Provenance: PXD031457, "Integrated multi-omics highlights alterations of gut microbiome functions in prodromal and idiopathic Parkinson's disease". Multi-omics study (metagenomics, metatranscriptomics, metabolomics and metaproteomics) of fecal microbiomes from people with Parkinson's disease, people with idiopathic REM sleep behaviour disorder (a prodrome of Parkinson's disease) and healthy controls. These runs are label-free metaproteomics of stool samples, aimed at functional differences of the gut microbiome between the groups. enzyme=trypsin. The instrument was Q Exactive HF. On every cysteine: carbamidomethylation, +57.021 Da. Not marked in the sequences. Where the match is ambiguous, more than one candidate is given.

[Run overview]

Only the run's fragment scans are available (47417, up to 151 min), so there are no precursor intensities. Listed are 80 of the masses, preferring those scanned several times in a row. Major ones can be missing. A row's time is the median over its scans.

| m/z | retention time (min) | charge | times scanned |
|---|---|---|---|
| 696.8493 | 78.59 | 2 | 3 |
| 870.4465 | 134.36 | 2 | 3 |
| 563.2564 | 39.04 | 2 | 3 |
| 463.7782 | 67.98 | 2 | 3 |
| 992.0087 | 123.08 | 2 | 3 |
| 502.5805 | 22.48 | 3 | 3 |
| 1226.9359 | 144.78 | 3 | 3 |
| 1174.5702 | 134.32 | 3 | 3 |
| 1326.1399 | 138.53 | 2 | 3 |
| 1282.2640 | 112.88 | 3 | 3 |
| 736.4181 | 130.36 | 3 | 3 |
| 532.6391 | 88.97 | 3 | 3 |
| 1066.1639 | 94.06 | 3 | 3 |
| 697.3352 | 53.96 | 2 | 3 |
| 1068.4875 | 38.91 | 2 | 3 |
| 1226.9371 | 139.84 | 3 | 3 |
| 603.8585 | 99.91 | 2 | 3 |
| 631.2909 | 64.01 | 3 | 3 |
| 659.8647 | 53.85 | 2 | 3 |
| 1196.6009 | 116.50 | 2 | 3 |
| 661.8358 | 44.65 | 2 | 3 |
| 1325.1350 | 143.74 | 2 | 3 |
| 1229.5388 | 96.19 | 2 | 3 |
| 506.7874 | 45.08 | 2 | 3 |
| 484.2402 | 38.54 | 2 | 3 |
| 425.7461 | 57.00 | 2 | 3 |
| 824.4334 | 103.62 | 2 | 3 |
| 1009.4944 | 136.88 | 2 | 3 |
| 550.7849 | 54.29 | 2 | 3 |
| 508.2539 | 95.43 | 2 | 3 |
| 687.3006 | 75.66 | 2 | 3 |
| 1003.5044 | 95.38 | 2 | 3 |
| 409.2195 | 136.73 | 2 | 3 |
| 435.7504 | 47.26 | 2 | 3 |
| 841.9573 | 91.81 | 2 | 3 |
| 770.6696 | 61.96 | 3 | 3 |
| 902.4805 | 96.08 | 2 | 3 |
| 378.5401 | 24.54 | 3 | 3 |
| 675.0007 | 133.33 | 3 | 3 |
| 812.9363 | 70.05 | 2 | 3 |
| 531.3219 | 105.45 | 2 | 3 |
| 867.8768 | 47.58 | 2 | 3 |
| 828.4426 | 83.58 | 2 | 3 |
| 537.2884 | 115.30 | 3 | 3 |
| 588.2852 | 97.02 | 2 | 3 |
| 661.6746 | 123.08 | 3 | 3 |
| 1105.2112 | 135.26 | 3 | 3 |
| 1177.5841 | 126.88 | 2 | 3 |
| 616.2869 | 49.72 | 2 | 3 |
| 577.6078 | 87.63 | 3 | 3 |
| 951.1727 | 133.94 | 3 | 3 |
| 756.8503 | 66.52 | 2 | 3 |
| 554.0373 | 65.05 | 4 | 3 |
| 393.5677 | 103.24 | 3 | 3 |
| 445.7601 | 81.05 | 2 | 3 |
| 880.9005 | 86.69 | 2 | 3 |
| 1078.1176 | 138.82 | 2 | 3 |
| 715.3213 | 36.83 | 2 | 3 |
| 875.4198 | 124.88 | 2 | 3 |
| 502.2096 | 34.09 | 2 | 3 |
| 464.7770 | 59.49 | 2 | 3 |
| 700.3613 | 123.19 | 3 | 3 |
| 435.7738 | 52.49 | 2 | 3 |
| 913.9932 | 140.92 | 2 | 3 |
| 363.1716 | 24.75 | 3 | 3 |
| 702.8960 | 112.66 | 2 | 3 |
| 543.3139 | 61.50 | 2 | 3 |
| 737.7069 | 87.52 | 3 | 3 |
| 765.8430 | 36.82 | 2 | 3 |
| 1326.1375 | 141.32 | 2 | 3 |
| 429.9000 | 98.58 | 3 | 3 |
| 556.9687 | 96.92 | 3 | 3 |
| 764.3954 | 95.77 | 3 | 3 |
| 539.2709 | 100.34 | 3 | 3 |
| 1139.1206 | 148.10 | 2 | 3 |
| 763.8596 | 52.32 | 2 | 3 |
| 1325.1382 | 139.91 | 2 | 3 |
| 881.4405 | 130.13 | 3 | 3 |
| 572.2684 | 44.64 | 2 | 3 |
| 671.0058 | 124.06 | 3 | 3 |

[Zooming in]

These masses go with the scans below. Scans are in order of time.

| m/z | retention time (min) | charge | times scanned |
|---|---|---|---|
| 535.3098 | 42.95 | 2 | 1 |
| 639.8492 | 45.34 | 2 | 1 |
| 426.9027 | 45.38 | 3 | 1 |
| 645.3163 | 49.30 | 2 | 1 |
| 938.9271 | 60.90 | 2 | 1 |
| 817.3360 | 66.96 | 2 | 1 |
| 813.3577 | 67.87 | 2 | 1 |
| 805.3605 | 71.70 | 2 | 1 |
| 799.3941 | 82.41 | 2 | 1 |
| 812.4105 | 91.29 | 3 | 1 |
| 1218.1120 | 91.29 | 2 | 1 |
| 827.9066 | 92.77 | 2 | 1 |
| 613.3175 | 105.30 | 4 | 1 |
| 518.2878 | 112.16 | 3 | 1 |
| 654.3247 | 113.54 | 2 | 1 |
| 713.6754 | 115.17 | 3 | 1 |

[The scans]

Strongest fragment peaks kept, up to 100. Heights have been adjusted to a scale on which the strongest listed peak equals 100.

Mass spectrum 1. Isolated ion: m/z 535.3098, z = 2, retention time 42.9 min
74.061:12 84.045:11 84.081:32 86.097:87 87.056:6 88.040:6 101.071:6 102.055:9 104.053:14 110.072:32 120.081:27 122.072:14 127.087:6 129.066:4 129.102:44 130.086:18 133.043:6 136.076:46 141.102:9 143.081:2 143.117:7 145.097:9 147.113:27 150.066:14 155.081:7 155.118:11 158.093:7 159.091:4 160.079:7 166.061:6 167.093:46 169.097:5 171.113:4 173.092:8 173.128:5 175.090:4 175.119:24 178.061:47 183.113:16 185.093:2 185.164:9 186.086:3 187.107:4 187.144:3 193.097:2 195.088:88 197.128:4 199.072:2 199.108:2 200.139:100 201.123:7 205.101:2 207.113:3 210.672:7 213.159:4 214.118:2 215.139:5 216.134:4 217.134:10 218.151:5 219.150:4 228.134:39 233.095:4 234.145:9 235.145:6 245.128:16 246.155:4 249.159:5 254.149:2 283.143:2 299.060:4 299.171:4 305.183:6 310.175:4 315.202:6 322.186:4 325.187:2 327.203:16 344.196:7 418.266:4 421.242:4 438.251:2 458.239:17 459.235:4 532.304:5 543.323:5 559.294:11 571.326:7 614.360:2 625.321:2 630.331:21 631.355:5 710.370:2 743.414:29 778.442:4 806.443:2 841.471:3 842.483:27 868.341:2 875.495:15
Ions assigned:
| m/z | ion |
|---|---|
| 175.119 | y1 |
| 246.155 | y2 |
| 559.294 | y5 |
| 630.331 | y6 |
| 743.414 | y7 |
| 842.483 | y8 |
| 228.134 | b2 |
| 327.203 | b3 |
| 158.093 | y1-17 |
| 310.175 | b3-17 |
| 806.443 | b8-18 |
| 87.056 | a1 |
| 200.139 | a2 |
| 84.045 | Q-17 immonium |
| 86.097 | L/I immonium |
| 101.071 | Q immonium |
Putative peptide: NIVLAANQAR (0.99)

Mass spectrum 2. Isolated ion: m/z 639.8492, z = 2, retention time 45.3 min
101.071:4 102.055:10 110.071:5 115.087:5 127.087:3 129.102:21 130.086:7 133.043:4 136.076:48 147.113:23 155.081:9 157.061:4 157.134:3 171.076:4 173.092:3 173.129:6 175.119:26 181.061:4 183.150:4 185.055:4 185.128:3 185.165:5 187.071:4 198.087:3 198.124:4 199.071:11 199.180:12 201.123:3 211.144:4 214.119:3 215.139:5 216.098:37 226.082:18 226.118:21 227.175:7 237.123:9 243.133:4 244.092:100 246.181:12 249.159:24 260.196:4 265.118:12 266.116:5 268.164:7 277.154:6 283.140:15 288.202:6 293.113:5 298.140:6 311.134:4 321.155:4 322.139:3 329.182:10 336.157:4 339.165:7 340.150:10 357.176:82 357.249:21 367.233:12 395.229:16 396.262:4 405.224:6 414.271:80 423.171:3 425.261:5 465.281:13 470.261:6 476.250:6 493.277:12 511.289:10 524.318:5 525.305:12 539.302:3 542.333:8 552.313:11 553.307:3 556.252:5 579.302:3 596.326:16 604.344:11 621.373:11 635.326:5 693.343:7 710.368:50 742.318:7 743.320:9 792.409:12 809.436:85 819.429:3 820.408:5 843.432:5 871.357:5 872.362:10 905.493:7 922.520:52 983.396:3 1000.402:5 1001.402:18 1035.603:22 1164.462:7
Ions assigned:
| m/z | ion |
|---|---|
| 175.119 | y1 |
| 288.202 | y2 |
| 425.261 | y3 |
| 539.302 | y4 |
| 596.326 | y5 |
| 710.368 | y6 |
| 809.436 | y7 |
| 405.224 | y7^2 |
| 922.520 | y8 |
| 1035.603 | y9 |
| 244.092 | b2 |
| 357.176 | b3 |
| 470.261 | b4 |
| 579.302 | y5-17 |
| 693.343 | y6-17 |
| 792.409 | y7-17 |
| 905.493 | y8-17 |
| 226.082 | b2-18 |
| 339.165 | b3-18 |
| 340.150 | b3-17 |
| 216.098 | a2 |
| 329.182 | a3 |
| 199.180 | internal-LI-28 |
| 214.119 | internal-VN |
| 215.139 | internal-EL-28 |
| 227.175 | internal-LI |
| 243.133 | internal-EL |
| 423.171 | internal-NGNH |
| 102.055 | E immonium |
| 110.071 | H immonium |
Putative peptide: NELIVNGNHIR (0.99)

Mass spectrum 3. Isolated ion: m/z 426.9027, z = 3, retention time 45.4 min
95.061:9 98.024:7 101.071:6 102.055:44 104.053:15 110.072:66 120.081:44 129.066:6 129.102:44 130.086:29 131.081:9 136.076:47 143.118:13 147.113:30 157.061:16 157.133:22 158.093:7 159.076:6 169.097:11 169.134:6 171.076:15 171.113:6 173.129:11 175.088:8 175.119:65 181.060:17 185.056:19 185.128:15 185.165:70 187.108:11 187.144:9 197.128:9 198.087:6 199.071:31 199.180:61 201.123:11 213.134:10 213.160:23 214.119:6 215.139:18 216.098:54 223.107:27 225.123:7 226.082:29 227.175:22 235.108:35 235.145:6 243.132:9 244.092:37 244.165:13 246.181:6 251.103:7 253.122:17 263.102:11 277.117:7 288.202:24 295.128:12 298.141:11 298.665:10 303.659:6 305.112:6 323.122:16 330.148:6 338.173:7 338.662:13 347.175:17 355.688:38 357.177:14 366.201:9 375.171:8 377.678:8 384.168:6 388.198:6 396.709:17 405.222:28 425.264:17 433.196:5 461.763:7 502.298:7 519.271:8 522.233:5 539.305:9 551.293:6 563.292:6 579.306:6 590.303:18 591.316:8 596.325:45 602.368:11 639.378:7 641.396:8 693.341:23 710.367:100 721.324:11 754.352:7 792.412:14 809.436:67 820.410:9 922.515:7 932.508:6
Same neutral mass as scan 2, at another charge and at about the same time. Shared peaks include scan 2's y2, y3, y4, y5, y6, y7, y7^2 and y8.
Ions assigned:
| m/z | ion |
|---|---|
| 175.119 | y1 |
| 288.202 | y2 |
| 425.264 | y3 |
| 213.134 | y3^2 |
| 539.305 | y4 |
| 596.325 | y5 |
| 298.665 | y5^2 |
| 710.367 | y6 |
| 355.688 | y6^2 |
| 809.436 | y7 |
| 405.222 | y7^2 |
| 922.515 | y8 |
| 461.763 | y8^2 |
| 244.092 | b2 |
| 357.177 | b3 |
| 158.093 | y1-17 |
| 693.341 | y6-17 |
| 347.175 | y6-17^2 |
| 792.412 | y7-17 |
| 396.709 | y7-17^2 |
| 226.082 | b2-18 |
| 216.098 | a2 |
| 102.055 | E immonium |
| 110.072 | H immonium |
Putative peptide: NELIVNGNHIR (0.99)

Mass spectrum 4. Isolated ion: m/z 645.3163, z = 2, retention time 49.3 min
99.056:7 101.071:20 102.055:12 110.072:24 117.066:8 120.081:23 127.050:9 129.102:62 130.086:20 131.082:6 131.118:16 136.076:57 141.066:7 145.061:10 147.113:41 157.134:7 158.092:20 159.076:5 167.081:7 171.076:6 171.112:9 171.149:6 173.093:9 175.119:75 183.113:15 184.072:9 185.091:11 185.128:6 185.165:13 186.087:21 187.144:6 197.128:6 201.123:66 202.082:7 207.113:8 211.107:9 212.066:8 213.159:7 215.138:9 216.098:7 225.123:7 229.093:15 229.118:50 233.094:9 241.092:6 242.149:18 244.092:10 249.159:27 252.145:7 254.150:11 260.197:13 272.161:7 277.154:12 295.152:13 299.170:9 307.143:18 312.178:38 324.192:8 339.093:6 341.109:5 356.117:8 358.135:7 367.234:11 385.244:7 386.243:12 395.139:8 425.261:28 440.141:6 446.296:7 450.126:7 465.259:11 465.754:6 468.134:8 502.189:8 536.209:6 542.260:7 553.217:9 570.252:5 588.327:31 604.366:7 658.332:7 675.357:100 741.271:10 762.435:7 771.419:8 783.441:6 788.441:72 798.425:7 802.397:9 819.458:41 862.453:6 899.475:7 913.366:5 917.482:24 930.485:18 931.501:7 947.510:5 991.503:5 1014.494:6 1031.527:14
Ions assigned:
| m/z | ion |
|---|---|
| 175.119 | y1 |
| 312.178 | y2 |
| 425.261 | y3 |
| 588.327 | y4 |
| 675.357 | y5 |
| 788.441 | y6 |
| 917.482 | y7 |
| 1031.527 | y8 |
| 145.061 | b2 |
| 502.189 | b5 |
| 158.092 | y1-17 |
| 295.152 | y2-17 |
| 658.332 | y5-17 |
| 771.419 | y6-17 |
| 899.475 | y7-18 |
| 1014.494 | y8-17 |
| 127.050 | b2-18 |
| 241.092 | b3-18 |
| 356.117 | b4-17 |
| 117.066 | a2 |
| 358.135 | internal-NNE |
| 102.055 | E immonium |
| 110.072 | H immonium |
| 136.076 | Y immonium |
Putative peptide: GSNNELSYLHR (0.99)

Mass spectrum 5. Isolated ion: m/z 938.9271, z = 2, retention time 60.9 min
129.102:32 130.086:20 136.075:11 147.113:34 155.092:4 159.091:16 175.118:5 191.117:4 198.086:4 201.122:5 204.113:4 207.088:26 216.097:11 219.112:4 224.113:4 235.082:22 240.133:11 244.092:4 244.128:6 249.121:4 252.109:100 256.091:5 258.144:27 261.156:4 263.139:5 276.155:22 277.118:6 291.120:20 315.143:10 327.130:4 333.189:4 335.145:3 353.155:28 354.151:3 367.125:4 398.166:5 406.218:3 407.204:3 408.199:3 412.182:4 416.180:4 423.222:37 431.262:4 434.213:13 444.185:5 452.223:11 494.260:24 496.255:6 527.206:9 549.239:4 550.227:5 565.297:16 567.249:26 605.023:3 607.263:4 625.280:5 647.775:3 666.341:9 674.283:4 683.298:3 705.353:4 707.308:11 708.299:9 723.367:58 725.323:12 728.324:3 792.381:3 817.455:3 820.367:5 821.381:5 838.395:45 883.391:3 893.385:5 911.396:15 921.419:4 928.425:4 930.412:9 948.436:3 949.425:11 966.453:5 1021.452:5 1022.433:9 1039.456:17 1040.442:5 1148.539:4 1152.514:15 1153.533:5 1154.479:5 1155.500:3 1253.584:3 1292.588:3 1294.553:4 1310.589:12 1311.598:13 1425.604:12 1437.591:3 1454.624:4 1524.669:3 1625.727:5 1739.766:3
Ions assigned:
| m/z | ion |
|---|---|
| 147.113 | y1 |
| 276.155 | y2 |
| 423.222 | y3 |
| 494.260 | y4 |
| 565.297 | y5 |
| 666.341 | y6 |
| 723.367 | y7 |
| 1040.442 | b9 |
| 1154.479 | b10 |
| 1454.624 | b14 |
| 129.102 | y1-18 |
| 130.086 | y1-17 |
| 258.144 | y2-18 |
| 705.353 | y7-18 |
| 948.436 | y9-17 |
| 1292.588 | y12-17 |
| 235.082 | b2-18 |
| 550.227 | b5-18 |
| 708.299 | b7-18 |
| 1022.433 | b9-18 |
| 1294.553 | b12-18 |
| 647.775 | b12-18^2 |
| 683.298 | b13-18^2 |
| 1437.591 | b14-17 |
| 930.412 | p-17^2 |
| 244.128 | internal-TAA |
| 159.091 | W immonium |
Putative peptide: HDTVDGTWQNGTAAFEK (0.99)

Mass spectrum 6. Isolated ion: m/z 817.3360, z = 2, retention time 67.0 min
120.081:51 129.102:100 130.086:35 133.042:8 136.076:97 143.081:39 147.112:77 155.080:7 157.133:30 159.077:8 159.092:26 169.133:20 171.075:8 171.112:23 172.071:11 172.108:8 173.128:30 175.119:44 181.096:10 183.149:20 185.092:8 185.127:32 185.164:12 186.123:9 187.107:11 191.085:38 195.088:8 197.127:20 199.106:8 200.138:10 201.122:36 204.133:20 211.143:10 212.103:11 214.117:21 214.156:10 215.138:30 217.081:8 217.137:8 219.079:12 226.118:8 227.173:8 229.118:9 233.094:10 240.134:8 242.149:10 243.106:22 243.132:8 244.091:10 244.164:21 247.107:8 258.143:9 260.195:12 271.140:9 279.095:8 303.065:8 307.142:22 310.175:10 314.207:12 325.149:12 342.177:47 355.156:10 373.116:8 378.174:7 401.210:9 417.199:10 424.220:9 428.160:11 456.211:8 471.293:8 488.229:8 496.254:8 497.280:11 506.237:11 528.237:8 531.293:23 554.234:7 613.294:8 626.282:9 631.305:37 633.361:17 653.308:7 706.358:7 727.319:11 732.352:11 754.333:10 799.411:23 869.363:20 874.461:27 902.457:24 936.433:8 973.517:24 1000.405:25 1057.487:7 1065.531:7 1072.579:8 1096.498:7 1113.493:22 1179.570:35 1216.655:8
Ions assigned:
| m/z | ion |
|---|---|
| 147.112 | y1 |
| 310.175 | y2 |
| 424.220 | y3 |
| 626.282 | y5 |
| 754.333 | y6 |
| 869.363 | y7 |
| 1000.405 | y8 |
| 1113.493 | y9 |
| 219.079 | b2 |
| 129.102 | y1-18 |
| 130.086 | y1-17 |
| 373.116 | b4-17 |
| 191.085 | a2 |
| 136.076 | Y immonium |
Putative peptide: SMGNMLMDQSDNYK (0.99)
Likely interfering peptide: VNQIGSVTESIQACK (2+), giving b2 214.117, y2 307.142, b3 342.177, y4 506.237, y6 706.358, y11 1179.570

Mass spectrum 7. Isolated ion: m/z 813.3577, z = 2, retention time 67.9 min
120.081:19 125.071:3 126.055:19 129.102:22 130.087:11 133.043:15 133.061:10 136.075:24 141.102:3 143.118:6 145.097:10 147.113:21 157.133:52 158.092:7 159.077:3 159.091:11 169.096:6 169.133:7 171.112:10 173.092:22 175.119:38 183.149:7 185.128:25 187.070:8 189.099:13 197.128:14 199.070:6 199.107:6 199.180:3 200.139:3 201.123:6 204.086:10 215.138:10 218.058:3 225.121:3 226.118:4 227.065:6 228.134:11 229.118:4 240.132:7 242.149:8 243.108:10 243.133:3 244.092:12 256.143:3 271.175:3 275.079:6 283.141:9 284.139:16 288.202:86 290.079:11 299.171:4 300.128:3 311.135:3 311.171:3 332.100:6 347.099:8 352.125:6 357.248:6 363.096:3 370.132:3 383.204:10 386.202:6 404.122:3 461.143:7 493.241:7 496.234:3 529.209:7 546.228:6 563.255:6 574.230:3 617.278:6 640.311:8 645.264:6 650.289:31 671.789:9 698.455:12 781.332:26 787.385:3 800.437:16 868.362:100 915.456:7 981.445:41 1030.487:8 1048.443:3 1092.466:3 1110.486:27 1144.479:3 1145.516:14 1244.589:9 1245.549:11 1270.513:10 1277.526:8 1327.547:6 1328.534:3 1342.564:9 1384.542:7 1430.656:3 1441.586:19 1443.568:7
Ions assigned:
| m/z | ion |
|---|---|
| 175.119 | y1 |
| 288.202 | y2 |
| 563.255 | y4 |
| 781.332 | y6 |
| 868.362 | y7 |
| 981.445 | y8 |
| 1110.486 | y9 |
| 1270.513 | y10 |
| 1327.547 | y11 |
| 1441.586 | y13 |
| 185.128 | b2 |
| 242.149 | b3 |
| 299.171 | b4 |
| 645.264 | b7 |
| 158.092 | y1-17 |
| 271.175 | y2-17 |
| 386.202 | y3-17 |
| 546.228 | y4-17 |
| 1092.466 | y9-18 |
| 157.133 | a2 |
| 143.118 | internal-LG-28 |
| 171.112 | internal-LG |
| 201.123 | internal-IS |
| 215.138 | internal-EI-28 |
| 218.058 | internal-GC |
| 225.121 | internal-EI-18 |
| 228.134 | internal-LGG |
| 229.118 | internal-DI |
| 243.133 | internal-EI |
| 275.079 | internal-GGC |
| 290.079 | internal-CE |
| 332.100 | internal-GGGC |
| 347.099 | internal-GCE |
| 404.122 | internal-GGCE |
| 133.043 | C(cam) immonium |
Putative peptide: ALGGGCEISM(ox)ACDIR (0.99)

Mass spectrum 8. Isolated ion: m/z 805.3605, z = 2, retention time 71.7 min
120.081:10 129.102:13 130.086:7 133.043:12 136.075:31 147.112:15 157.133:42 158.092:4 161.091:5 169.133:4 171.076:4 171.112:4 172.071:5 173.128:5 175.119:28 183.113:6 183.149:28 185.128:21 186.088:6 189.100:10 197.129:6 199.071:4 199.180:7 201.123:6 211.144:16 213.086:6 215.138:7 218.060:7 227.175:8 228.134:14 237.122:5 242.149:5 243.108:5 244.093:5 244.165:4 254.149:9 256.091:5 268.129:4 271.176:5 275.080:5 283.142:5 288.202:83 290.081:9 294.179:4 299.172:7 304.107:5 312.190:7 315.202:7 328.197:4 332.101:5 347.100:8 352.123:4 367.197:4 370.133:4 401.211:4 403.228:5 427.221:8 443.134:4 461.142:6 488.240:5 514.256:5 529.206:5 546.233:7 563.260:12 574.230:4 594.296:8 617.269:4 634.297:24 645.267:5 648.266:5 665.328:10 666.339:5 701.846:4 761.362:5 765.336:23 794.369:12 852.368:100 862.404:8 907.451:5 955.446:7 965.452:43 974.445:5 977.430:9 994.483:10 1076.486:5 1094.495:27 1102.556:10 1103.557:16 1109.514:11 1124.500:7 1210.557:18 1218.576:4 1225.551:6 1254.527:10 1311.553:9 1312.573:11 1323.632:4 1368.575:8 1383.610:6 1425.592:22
Relative to scan 7, the neutral mass is about 15.99 Da lighter. Recurring here: scan 7's b2, b3, b4, b7, y1, y2 and y4. Moved by the same mass: scan 7's y6 to 765.336, y7 to 852.368, y8 to 965.452, y9 to 1094.495, y10 to 1254.527.
Ions assigned:
| m/z | ion |
|---|---|
| 175.119 | y1 |
| 288.202 | y2 |
| 403.228 | y3 |
| 563.260 | y4 |
| 634.297 | y5 |
| 765.336 | y6 |
| 852.368 | y7 |
| 965.452 | y8 |
| 1094.495 | y9 |
| 1254.527 | y10 |
| 1311.553 | y11 |
| 1368.575 | y12 |
| 1425.592 | y13 |
| 185.128 | b2 |
| 242.149 | b3 |
| 299.172 | b4 |
| 645.267 | b7 |
| 158.092 | y1-17 |
| 271.176 | y2-17 |
| 546.233 | y4-17 |
| 617.269 | y5-17 |
| 1076.486 | y9-18 |
| 157.133 | a2 |
| 171.112 | internal-LG |
| 172.071 | internal-GGG |
| 173.128 | internal-IS-28 |
| 183.113 | internal-IS-18 |
| 201.123 | internal-IS |
| 218.060 | internal-GC |
| 228.134 | internal-LGG |
| 275.080 | internal-GGC |
| 290.081 | internal-CE |
| 332.101 | internal-GGGC |
| 347.100 | internal-GCE |
| 133.043 | C(cam) immonium |
Putative peptide: ALGGGCEISMACDIR (0.99)

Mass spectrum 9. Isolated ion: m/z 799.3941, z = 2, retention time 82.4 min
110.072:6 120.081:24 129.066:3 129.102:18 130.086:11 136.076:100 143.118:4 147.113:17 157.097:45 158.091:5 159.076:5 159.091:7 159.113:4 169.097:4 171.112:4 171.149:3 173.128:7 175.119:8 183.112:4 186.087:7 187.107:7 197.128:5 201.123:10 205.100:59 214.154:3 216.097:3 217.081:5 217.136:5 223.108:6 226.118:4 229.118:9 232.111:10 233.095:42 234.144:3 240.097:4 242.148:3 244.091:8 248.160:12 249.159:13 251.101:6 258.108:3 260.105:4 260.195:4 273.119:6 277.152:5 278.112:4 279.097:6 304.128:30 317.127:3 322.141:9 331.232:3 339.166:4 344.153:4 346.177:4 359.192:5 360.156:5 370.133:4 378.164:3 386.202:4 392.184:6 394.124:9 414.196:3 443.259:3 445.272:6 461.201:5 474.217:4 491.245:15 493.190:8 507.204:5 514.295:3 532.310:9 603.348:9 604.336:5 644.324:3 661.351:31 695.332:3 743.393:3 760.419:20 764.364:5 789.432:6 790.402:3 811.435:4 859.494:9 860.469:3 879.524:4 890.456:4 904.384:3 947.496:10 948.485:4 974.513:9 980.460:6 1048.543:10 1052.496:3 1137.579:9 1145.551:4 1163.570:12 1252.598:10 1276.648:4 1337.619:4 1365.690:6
Ions assigned:
| m/z | ion |
|---|---|
| 147.113 | y1 |
| 248.160 | y2 |
| 491.245 | y4 |
| 604.336 | y5 |
| 661.351 | y6 |
| 760.419 | y7 |
| 859.494 | y8 |
| 974.513 | y9 |
| 1137.579 | y10 |
| 1252.598 | y11 |
| 1365.690 | y12 |
| 233.095 | b2 |
| 346.177 | b3 |
| 461.201 | b4 |
| 129.102 | y1-18 |
| 130.086 | y1-17 |
| 359.192 | y3-18 |
| 474.217 | y4-17 |
| 644.324 | y6-17 |
| 743.393 | y7-17 |
| 205.100 | a2 |
| 143.118 | internal-GL-28 |
| 157.097 | internal-VG |
| 171.112 | internal-GL |
| 201.123 | internal-ID-28 |
| 216.097 | internal-NE-28 |
| 229.118 | internal-ID |
| 244.091 | internal-NE |
| 251.101 | internal-DY-28 |
| 279.097 | internal-DY |
| 360.156 | internal-MID |
| 378.164 | internal-YDV |
| 392.184 | internal-IDY |
| 394.124 | internal-DYD |
| 414.196 | internal-GLNE |
| 493.190 | internal-DYDV |
| 507.204 | internal-IDYD |
| 136.076 | Y immonium |
Putative peptide: TMIDYDVVGLNETK (0.99)

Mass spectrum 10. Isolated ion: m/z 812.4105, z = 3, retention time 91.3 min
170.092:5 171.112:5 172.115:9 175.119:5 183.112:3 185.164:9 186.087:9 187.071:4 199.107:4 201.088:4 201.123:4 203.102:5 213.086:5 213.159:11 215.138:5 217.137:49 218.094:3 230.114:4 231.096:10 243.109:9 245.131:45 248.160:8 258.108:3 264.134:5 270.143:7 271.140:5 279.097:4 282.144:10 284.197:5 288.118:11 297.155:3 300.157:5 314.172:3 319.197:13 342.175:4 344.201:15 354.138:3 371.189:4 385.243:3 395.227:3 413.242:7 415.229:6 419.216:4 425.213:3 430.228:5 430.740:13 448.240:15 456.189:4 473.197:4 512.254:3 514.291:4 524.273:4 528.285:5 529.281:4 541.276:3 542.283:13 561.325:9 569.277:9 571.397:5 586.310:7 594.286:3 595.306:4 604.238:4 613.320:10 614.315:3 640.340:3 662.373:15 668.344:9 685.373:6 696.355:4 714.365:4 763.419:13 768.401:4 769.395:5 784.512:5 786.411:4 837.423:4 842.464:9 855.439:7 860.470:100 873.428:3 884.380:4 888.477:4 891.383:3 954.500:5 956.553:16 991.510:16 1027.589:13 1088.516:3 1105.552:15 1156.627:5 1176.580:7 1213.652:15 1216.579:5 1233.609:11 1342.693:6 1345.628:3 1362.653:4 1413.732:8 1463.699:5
Ions assigned:
| m/z | ion |
|---|---|
| 248.160 | y2 |
| 319.197 | y3 |
| 448.240 | y4 |
| 561.325 | y5 |
| 662.373 | y6 |
| 763.419 | y7 |
| 860.470 | y8 |
| 430.740 | y8^2 |
| 991.510 | y9 |
| 1105.552 | y10 |
| 1176.580 | y11 |
| 1233.609 | y12 |
| 1362.653 | y13 |
| 1463.699 | y14 |
| 245.131 | b2 |
| 344.201 | b3 |
| 415.229 | b4 |
| 529.281 | b5 |
| 586.310 | b6 |
| 685.373 | b7 |
| 786.411 | b8 |
| 430.228 | y4-18 |
| 842.464 | y8-18 |
| 1088.516 | y10-17 |
| 1216.579 | y12-17 |
| 1345.628 | y13-17 |
| 512.254 | b5-17 |
| 569.277 | b6-17 |
| 668.344 | b7-17 |
| 768.401 | b8-18 |
| 769.395 | b8-17 |
| 855.439 | b9-18 |
| 954.500 | b10-18 |
| 217.137 | a2 |
| 171.112 | internal-VA |
| 183.112 | internal-VT-18 |
| 185.164 | internal-LV-28 |
| 186.087 | internal-AN |
| 187.071 | internal-EG |
| 199.107 | internal-PT |
| 201.088 | internal-EA |
| 201.123 | internal-VT |
| 203.102 | internal-TT |
| 213.086 | internal-TE-18 |
| 213.159 | internal-LV |
| 215.138 | internal-TL |
| 231.096 | internal-TE |
| 243.109 | internal-ANG |
| 258.108 | internal-EGA |
| 271.140 | internal-NGV |
| 282.144 | internal-PTT-18 |
| 284.197 | internal-LVA |
| 288.118 | internal-TEG |
| 300.157 | internal-PTT |
| 314.172 | internal-LEA |
| 342.175 | internal-VANG |
| 542.283 | internal-PTTLE |
| 613.320 | internal-PTTLEA |
Putative peptide: MLVANGVTSVTEGANMPTTLEATK (0.99)

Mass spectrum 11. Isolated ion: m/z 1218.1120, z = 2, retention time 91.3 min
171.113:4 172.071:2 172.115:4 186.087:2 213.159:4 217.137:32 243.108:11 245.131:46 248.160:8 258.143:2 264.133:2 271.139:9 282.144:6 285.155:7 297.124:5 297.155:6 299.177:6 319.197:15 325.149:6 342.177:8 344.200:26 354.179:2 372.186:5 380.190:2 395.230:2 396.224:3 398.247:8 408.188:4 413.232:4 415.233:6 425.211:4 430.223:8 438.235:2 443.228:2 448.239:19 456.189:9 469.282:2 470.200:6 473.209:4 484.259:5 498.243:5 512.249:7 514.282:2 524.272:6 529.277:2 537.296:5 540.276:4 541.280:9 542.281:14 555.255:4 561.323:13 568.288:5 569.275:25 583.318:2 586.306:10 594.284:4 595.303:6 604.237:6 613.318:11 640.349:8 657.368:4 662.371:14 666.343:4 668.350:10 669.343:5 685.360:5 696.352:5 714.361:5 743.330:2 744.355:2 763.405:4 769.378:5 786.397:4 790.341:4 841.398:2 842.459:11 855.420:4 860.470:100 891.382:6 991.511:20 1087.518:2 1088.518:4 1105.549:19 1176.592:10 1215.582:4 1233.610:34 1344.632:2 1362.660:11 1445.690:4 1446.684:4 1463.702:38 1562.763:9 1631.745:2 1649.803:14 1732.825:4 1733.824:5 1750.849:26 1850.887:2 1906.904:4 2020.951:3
Same neutral mass as scan 10, in a different charge state and at about the same time. Shared peaks include that scan's y6, y8, y9, y10, y11, y12, y13 and y14.
Ions assigned:
| m/z | ion |
|---|---|
| 248.160 | y2 |
| 319.197 | y3 |
| 448.239 | y4 |
| 561.323 | y5 |
| 662.371 | y6 |
| 860.470 | y8 |
| 991.511 | y9 |
| 1105.549 | y10 |
| 1176.592 | y11 |
| 1233.610 | y12 |
| 1362.660 | y13 |
| 1463.702 | y14 |
| 1562.763 | y15 |
| 1649.803 | y16 |
| 1750.849 | y17 |
| 245.131 | b2 |
| 344.200 | b3 |
| 415.233 | b4 |
| 529.277 | b5 |
| 586.306 | b6 |
| 842.459 | y8-18 |
| 1088.518 | y10-17 |
| 1344.632 | y13-18 |
| 1445.690 | y14-18 |
| 1446.684 | y14-17 |
| 1732.825 | y17-18 |
| 1733.824 | y17-17 |
| 512.249 | b5-17 |
| 568.288 | b6-18 |
| 569.275 | b6-17 |
| 217.137 | a2 |
| 171.113 | internal-VA |
| 172.071 | internal-NG |
| 186.087 | internal-AN |
| 213.159 | internal-LV |
| 243.108 | internal-ANG |
| 258.143 | internal-GVT |
| 271.139 | internal-NGV |
| 285.155 | internal-VAN |
| 342.177 | internal-VANG |
| 372.186 | internal-NGVT |
| 542.281 | internal-PTTLE |
| 613.318 | internal-PTTLEA |
Putative peptide: MLVANGVTSVTEGANMPTTLEATK (0.99)

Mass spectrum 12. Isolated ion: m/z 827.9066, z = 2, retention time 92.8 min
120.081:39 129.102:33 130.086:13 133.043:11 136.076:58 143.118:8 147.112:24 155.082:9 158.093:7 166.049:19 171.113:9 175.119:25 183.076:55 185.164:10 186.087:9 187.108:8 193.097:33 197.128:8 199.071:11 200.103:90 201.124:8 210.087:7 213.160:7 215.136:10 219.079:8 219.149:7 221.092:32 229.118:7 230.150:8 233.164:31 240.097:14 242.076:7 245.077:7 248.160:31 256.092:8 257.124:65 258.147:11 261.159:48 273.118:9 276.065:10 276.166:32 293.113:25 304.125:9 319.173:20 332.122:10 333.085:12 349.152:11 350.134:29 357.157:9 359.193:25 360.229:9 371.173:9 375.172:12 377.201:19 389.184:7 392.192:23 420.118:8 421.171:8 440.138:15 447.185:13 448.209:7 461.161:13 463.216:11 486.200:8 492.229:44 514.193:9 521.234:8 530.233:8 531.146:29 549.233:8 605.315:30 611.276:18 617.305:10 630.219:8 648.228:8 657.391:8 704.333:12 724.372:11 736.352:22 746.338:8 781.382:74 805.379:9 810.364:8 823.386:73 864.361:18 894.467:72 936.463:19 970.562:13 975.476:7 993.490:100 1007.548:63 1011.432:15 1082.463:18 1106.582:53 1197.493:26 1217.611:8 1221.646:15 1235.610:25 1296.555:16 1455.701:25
Ions assigned:
| m/z | ion |
|---|---|
| 147.112 | y1 |
| 248.160 | y2 |
| 377.201 | y3 |
| 492.229 | y4 |
| 605.315 | y5 |
| 736.352 | y6 |
| 823.386 | y7 |
| 936.463 | y8 |
| 993.490 | y9 |
| 1106.582 | y10 |
| 1235.610 | y11 |
| 1455.701 | y13 |
| 200.103 | b2 |
| 257.124 | b3 |
| 549.233 | b5 |
| 129.102 | y1-18 |
| 130.086 | y1-17 |
| 230.150 | y2-18 |
| 359.193 | y3-18 |
| 805.379 | y7-18 |
| 975.476 | y9-18 |
| 1217.611 | y11-18 |
| 183.076 | b2-17 |
| 240.097 | b3-17 |
| 521.234 | a5 |
| 143.118 | internal-IG-28 |
| 158.093 | internal-QG-28 |
| 171.113 | internal-IG |
| 186.087 | internal-QG |
| 193.097 | internal-GY-28 |
| 201.124 | internal-IS |
| 219.079 | internal-SM |
| 221.092 | internal-GY |
| 229.118 | internal-LD |
| 245.077 | internal-DE |
| 293.113 | internal-YE |
| 332.122 | internal-GYE-18 |
| 349.152 | internal-QGY |
| 350.134 | internal-GYE |
| 389.184 | internal-GISM |
| 463.216 | internal-GYEI |
| 136.076 | Y immonium |
Putative peptide: AQGYEIGISMLDETK (0.99)

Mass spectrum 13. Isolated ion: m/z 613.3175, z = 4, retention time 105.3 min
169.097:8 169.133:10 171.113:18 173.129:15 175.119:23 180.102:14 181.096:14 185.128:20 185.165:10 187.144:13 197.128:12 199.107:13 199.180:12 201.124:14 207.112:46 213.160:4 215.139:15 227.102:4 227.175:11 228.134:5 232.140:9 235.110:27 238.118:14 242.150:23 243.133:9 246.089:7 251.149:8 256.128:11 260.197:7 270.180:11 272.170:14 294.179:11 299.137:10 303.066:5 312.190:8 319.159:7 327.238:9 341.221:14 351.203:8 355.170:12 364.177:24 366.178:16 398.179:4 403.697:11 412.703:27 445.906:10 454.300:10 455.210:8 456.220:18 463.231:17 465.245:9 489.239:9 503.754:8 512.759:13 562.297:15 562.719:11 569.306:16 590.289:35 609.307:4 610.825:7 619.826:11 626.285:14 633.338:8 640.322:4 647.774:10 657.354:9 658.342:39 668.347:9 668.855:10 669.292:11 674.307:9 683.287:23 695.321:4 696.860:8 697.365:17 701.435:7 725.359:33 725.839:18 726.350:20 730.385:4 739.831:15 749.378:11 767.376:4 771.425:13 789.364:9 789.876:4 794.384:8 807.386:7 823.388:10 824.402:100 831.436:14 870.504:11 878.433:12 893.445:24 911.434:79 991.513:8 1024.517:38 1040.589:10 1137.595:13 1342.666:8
Ions assigned:
| m/z | ion |
|---|---|
| 175.119 | y1 |
| 489.239 | y4 |
| 590.289 | y5 |
| 364.177 | y6^2 |
| 824.402 | y7 |
| 412.703 | y7^2 |
| 911.434 | y8 |
| 456.220 | y8^2 |
| 1024.517 | y9 |
| 512.759 | y9^2 |
| 1137.595 | y10 |
| 569.306 | y10^2 |
| 619.826 | y11^2 |
| 668.347 | y12^2 |
| 445.906 | y12^3 |
| 696.860 | y13^2 |
| 398.179 | b3 |
| 626.285 | b5 |
| 725.359 | b6 |
| 355.170 | y6-18^2 |
| 807.386 | y7-17 |
| 403.697 | y7-18^2 |
| 503.754 | y9-18^2 |
| 610.825 | y11-18^2 |
| 893.445 | b8-18 |
| 697.365 | a6 |
| 238.118 | internal-GPT-18 |
| 256.128 | internal-GPT |
| 294.179 | internal-PTL-18 |
| 312.190 | internal-PTL |
| 366.178 | internal-HLD |
| 463.231 | internal-PHLD |
| 465.245 | internal-HLDV |
| 562.297 | internal-PHLDV |
| 668.855 | y12^2 isotope |
Putative peptide: YPHLDVVSFGPTLLSPHTANER (0.99)

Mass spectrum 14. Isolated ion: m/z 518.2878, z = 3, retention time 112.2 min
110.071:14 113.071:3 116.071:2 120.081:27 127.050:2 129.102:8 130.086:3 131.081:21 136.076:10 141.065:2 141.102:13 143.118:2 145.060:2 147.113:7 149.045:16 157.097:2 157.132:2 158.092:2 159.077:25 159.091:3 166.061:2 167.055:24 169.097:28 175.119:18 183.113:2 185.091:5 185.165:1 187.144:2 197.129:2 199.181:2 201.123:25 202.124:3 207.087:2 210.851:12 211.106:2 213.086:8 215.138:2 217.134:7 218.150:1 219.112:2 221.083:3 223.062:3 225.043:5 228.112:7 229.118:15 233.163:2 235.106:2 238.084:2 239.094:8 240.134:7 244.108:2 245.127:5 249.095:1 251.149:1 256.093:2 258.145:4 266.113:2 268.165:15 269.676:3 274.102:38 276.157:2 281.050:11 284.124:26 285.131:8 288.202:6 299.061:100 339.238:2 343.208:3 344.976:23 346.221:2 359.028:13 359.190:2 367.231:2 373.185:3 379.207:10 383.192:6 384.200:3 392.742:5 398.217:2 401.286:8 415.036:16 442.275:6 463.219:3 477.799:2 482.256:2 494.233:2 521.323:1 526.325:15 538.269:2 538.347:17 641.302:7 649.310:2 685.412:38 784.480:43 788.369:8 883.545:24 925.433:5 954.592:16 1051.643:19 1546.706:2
Ions assigned:
| m/z | ion |
|---|---|
| 175.119 | y1 |
| 288.202 | y2 |
| 401.286 | y3 |
| 538.347 | y4 |
| 269.676 | y4^2 |
| 685.412 | y5 |
| 343.208 | y5^2 |
| 784.480 | y6 |
| 392.742 | y6^2 |
| 883.545 | y7 |
| 442.275 | y7^2 |
| 954.592 | y8 |
| 477.799 | y8^2 |
| 1051.643 | y9 |
| 526.325 | y9^2 |
| 159.077 | b2 |
| 274.102 | b3 |
| 158.092 | y1-17 |
| 521.323 | y4-17 |
| 141.065 | b2-18 |
| 256.093 | b3-18 |
| 131.081 | a2 |
| 268.165 | internal-PAV |
| 284.124 | internal-DPA |
| 367.231 | internal-PAVV |
| 383.192 | internal-DPAV |
| 384.200 | internal-VFH |
| 398.217 | internal-FHL |
| 110.071 | H immonium |
| 120.081 | F immonium |
Putative peptide: TGDIDPAVVFHLIR (0.99)

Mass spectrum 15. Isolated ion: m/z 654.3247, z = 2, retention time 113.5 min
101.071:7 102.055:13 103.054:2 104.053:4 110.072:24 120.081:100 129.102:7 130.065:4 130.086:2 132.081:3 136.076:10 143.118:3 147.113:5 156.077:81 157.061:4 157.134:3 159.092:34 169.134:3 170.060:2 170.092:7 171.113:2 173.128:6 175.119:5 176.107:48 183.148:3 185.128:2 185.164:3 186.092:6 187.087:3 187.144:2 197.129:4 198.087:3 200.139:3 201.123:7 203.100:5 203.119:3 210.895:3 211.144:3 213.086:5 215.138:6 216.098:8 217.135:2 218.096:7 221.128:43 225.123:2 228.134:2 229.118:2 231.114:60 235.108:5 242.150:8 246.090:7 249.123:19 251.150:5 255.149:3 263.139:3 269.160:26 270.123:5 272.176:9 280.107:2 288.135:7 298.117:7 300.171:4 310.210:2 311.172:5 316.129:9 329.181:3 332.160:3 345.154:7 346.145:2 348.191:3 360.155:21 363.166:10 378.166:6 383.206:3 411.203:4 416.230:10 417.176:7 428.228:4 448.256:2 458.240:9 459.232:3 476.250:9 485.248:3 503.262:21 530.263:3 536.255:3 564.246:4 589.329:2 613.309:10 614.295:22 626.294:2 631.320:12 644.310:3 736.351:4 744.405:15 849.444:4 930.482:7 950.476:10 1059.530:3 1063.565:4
Ions assigned:
| m/z | ion |
|---|---|
| 156.077 | y1 |
| 269.160 | y2 |
| 416.230 | y3 |
| 503.262 | y4 |
| 631.320 | y5 |
| 744.405 | y6 |
| 930.482 | y7 |
| 1059.530 | y8 |
| 530.263 | y8^2 |
| 249.123 | b2 |
| 378.166 | b3 |
| 564.246 | b4 |
| 251.150 | y2-18 |
| 485.248 | y4-18 |
| 613.309 | y5-18 |
| 614.295 | y5-17 |
| 231.114 | b2-18 |
| 360.155 | b3-18 |
| 221.128 | a2 |
| 198.087 | internal-QS-18 |
| 216.098 | internal-QS |
| 235.108 | internal-SF |
| 242.150 | internal-IQ |
| 272.176 | internal-WI-28 |
| 288.135 | internal-EW-28 |
| 298.117 | internal-EW-18 |
| 300.171 | internal-WI |
| 311.172 | internal-IQS-18 |
| 316.129 | internal-EW |
| 329.181 | internal-IQS |
| 345.154 | internal-QSF-18 |
| 348.191 | internal-SFL |
| 363.166 | internal-QSF |
| 417.176 | internal-TEW |
| 428.228 | internal-WIQ |
| 476.250 | internal-IQSF |
| 101.071 | Q immonium |
| 102.055 | E immonium |
| 110.072 | H immonium |
| 120.081 | F immonium |
| 159.092 | W immonium |
Putative peptide: FTEWIQSFLH (0.99)

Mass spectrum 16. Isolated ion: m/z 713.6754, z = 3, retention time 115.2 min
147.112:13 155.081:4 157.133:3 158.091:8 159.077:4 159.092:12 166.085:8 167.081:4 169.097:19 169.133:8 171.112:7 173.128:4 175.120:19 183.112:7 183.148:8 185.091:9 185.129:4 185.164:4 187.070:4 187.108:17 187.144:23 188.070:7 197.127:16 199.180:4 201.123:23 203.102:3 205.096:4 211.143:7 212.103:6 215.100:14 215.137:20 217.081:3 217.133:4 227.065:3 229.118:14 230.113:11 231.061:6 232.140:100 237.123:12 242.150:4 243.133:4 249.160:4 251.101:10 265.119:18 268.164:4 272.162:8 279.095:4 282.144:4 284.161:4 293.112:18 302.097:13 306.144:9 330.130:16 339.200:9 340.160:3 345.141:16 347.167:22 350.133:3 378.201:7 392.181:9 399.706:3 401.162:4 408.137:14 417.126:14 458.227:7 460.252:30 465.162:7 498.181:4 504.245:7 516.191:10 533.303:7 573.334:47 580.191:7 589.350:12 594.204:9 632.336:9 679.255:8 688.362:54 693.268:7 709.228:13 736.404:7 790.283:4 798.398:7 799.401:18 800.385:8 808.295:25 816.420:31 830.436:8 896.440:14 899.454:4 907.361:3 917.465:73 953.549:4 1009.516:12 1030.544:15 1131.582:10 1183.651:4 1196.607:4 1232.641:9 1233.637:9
Ions assigned:
| m/z | ion |
|---|---|
| 175.120 | y1 |
| 232.140 | y2 |
| 347.167 | y3 |
| 460.252 | y4 |
| 573.334 | y5 |
| 688.362 | y6 |
| 816.420 | y7 |
| 917.465 | y8 |
| 1030.544 | y9 |
| 1131.582 | y10 |
| 1232.641 | y11 |
| 215.100 | b2 |
| 330.130 | b3 |
| 401.162 | b4 |
| 516.191 | b5 |
| 679.255 | b6 |
| 808.295 | b7 |
| 907.361 | b8 |
| 158.091 | y1-17 |
| 798.398 | y7-18 |
| 799.401 | y7-17 |
| 399.706 | y7-18^2 |
| 899.454 | y8-18 |
| 896.440 | y16-18^2 |
| 498.181 | b5-18 |
| 790.283 | b7-18 |
| 187.108 | a2 |
| 159.077 | internal-DA-28 |
| 173.128 | internal-VT-28 |
| 183.112 | internal-VT-18 |
| 185.091 | internal-TT-18 |
| 187.070 | internal-DA |
| 187.144 | internal-TI-28 |
| 197.127 | internal-TI-18 |
| 201.123 | internal-VT |
| 203.102 | internal-TT |
| 212.103 | internal-TQ-18 |
| 215.137 | internal-TI |
| 229.118 | internal-EV |
| 230.113 | internal-TQ |
| 231.061 | internal-DD |
| 251.101 | internal-DY-28 |
| 265.119 | internal-YE-28 |
| 279.095 | internal-DY |
| 293.112 | internal-YE |
| 302.097 | internal-DDA |
| 345.141 | internal-TQD |
| 350.133 | internal-ADY |
| 392.181 | internal-YEV |
| 408.137 | internal-DYE |
| 417.126 | internal-DDAD |
| 458.227 | internal-ITQD |
| 465.162 | internal-DADY |
| 1233.637 | y11 isotope |
Putative peptide: VDDADYEVTTITQDIIDGR (0.99)

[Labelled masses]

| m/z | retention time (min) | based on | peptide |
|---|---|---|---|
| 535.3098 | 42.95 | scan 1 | NIVLAANQAR |
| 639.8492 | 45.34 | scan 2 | NELIVNGNHIR |
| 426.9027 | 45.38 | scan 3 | NELIVNGNHIR |
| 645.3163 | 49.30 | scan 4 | GSNNELSYLHR |
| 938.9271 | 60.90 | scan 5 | HDTVDGTWQNGTAAFEK |
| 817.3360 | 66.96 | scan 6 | SMGNMLMDQSDNYK |
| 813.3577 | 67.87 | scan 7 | ALGGGCEISM(ox)ACDIR |
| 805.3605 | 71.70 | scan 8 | ALGGGCEISMACDIR |
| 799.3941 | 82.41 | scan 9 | TMIDYDVVGLNETK |
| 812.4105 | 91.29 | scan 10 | MLVANGVTSVTEGANMPTTLEATK |
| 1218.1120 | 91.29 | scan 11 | MLVANGVTSVTEGANMPTTLEATK |
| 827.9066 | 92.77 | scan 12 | AQGYEIGISMLDETK |
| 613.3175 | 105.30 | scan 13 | YPHLDVVSFGPTLLSPHTANER |
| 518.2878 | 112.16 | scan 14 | TGDIDPAVVFHLIR |
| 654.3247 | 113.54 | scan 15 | FTEWIQSFLH |
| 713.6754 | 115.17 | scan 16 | VDDADYEVTTITQDIIDGR |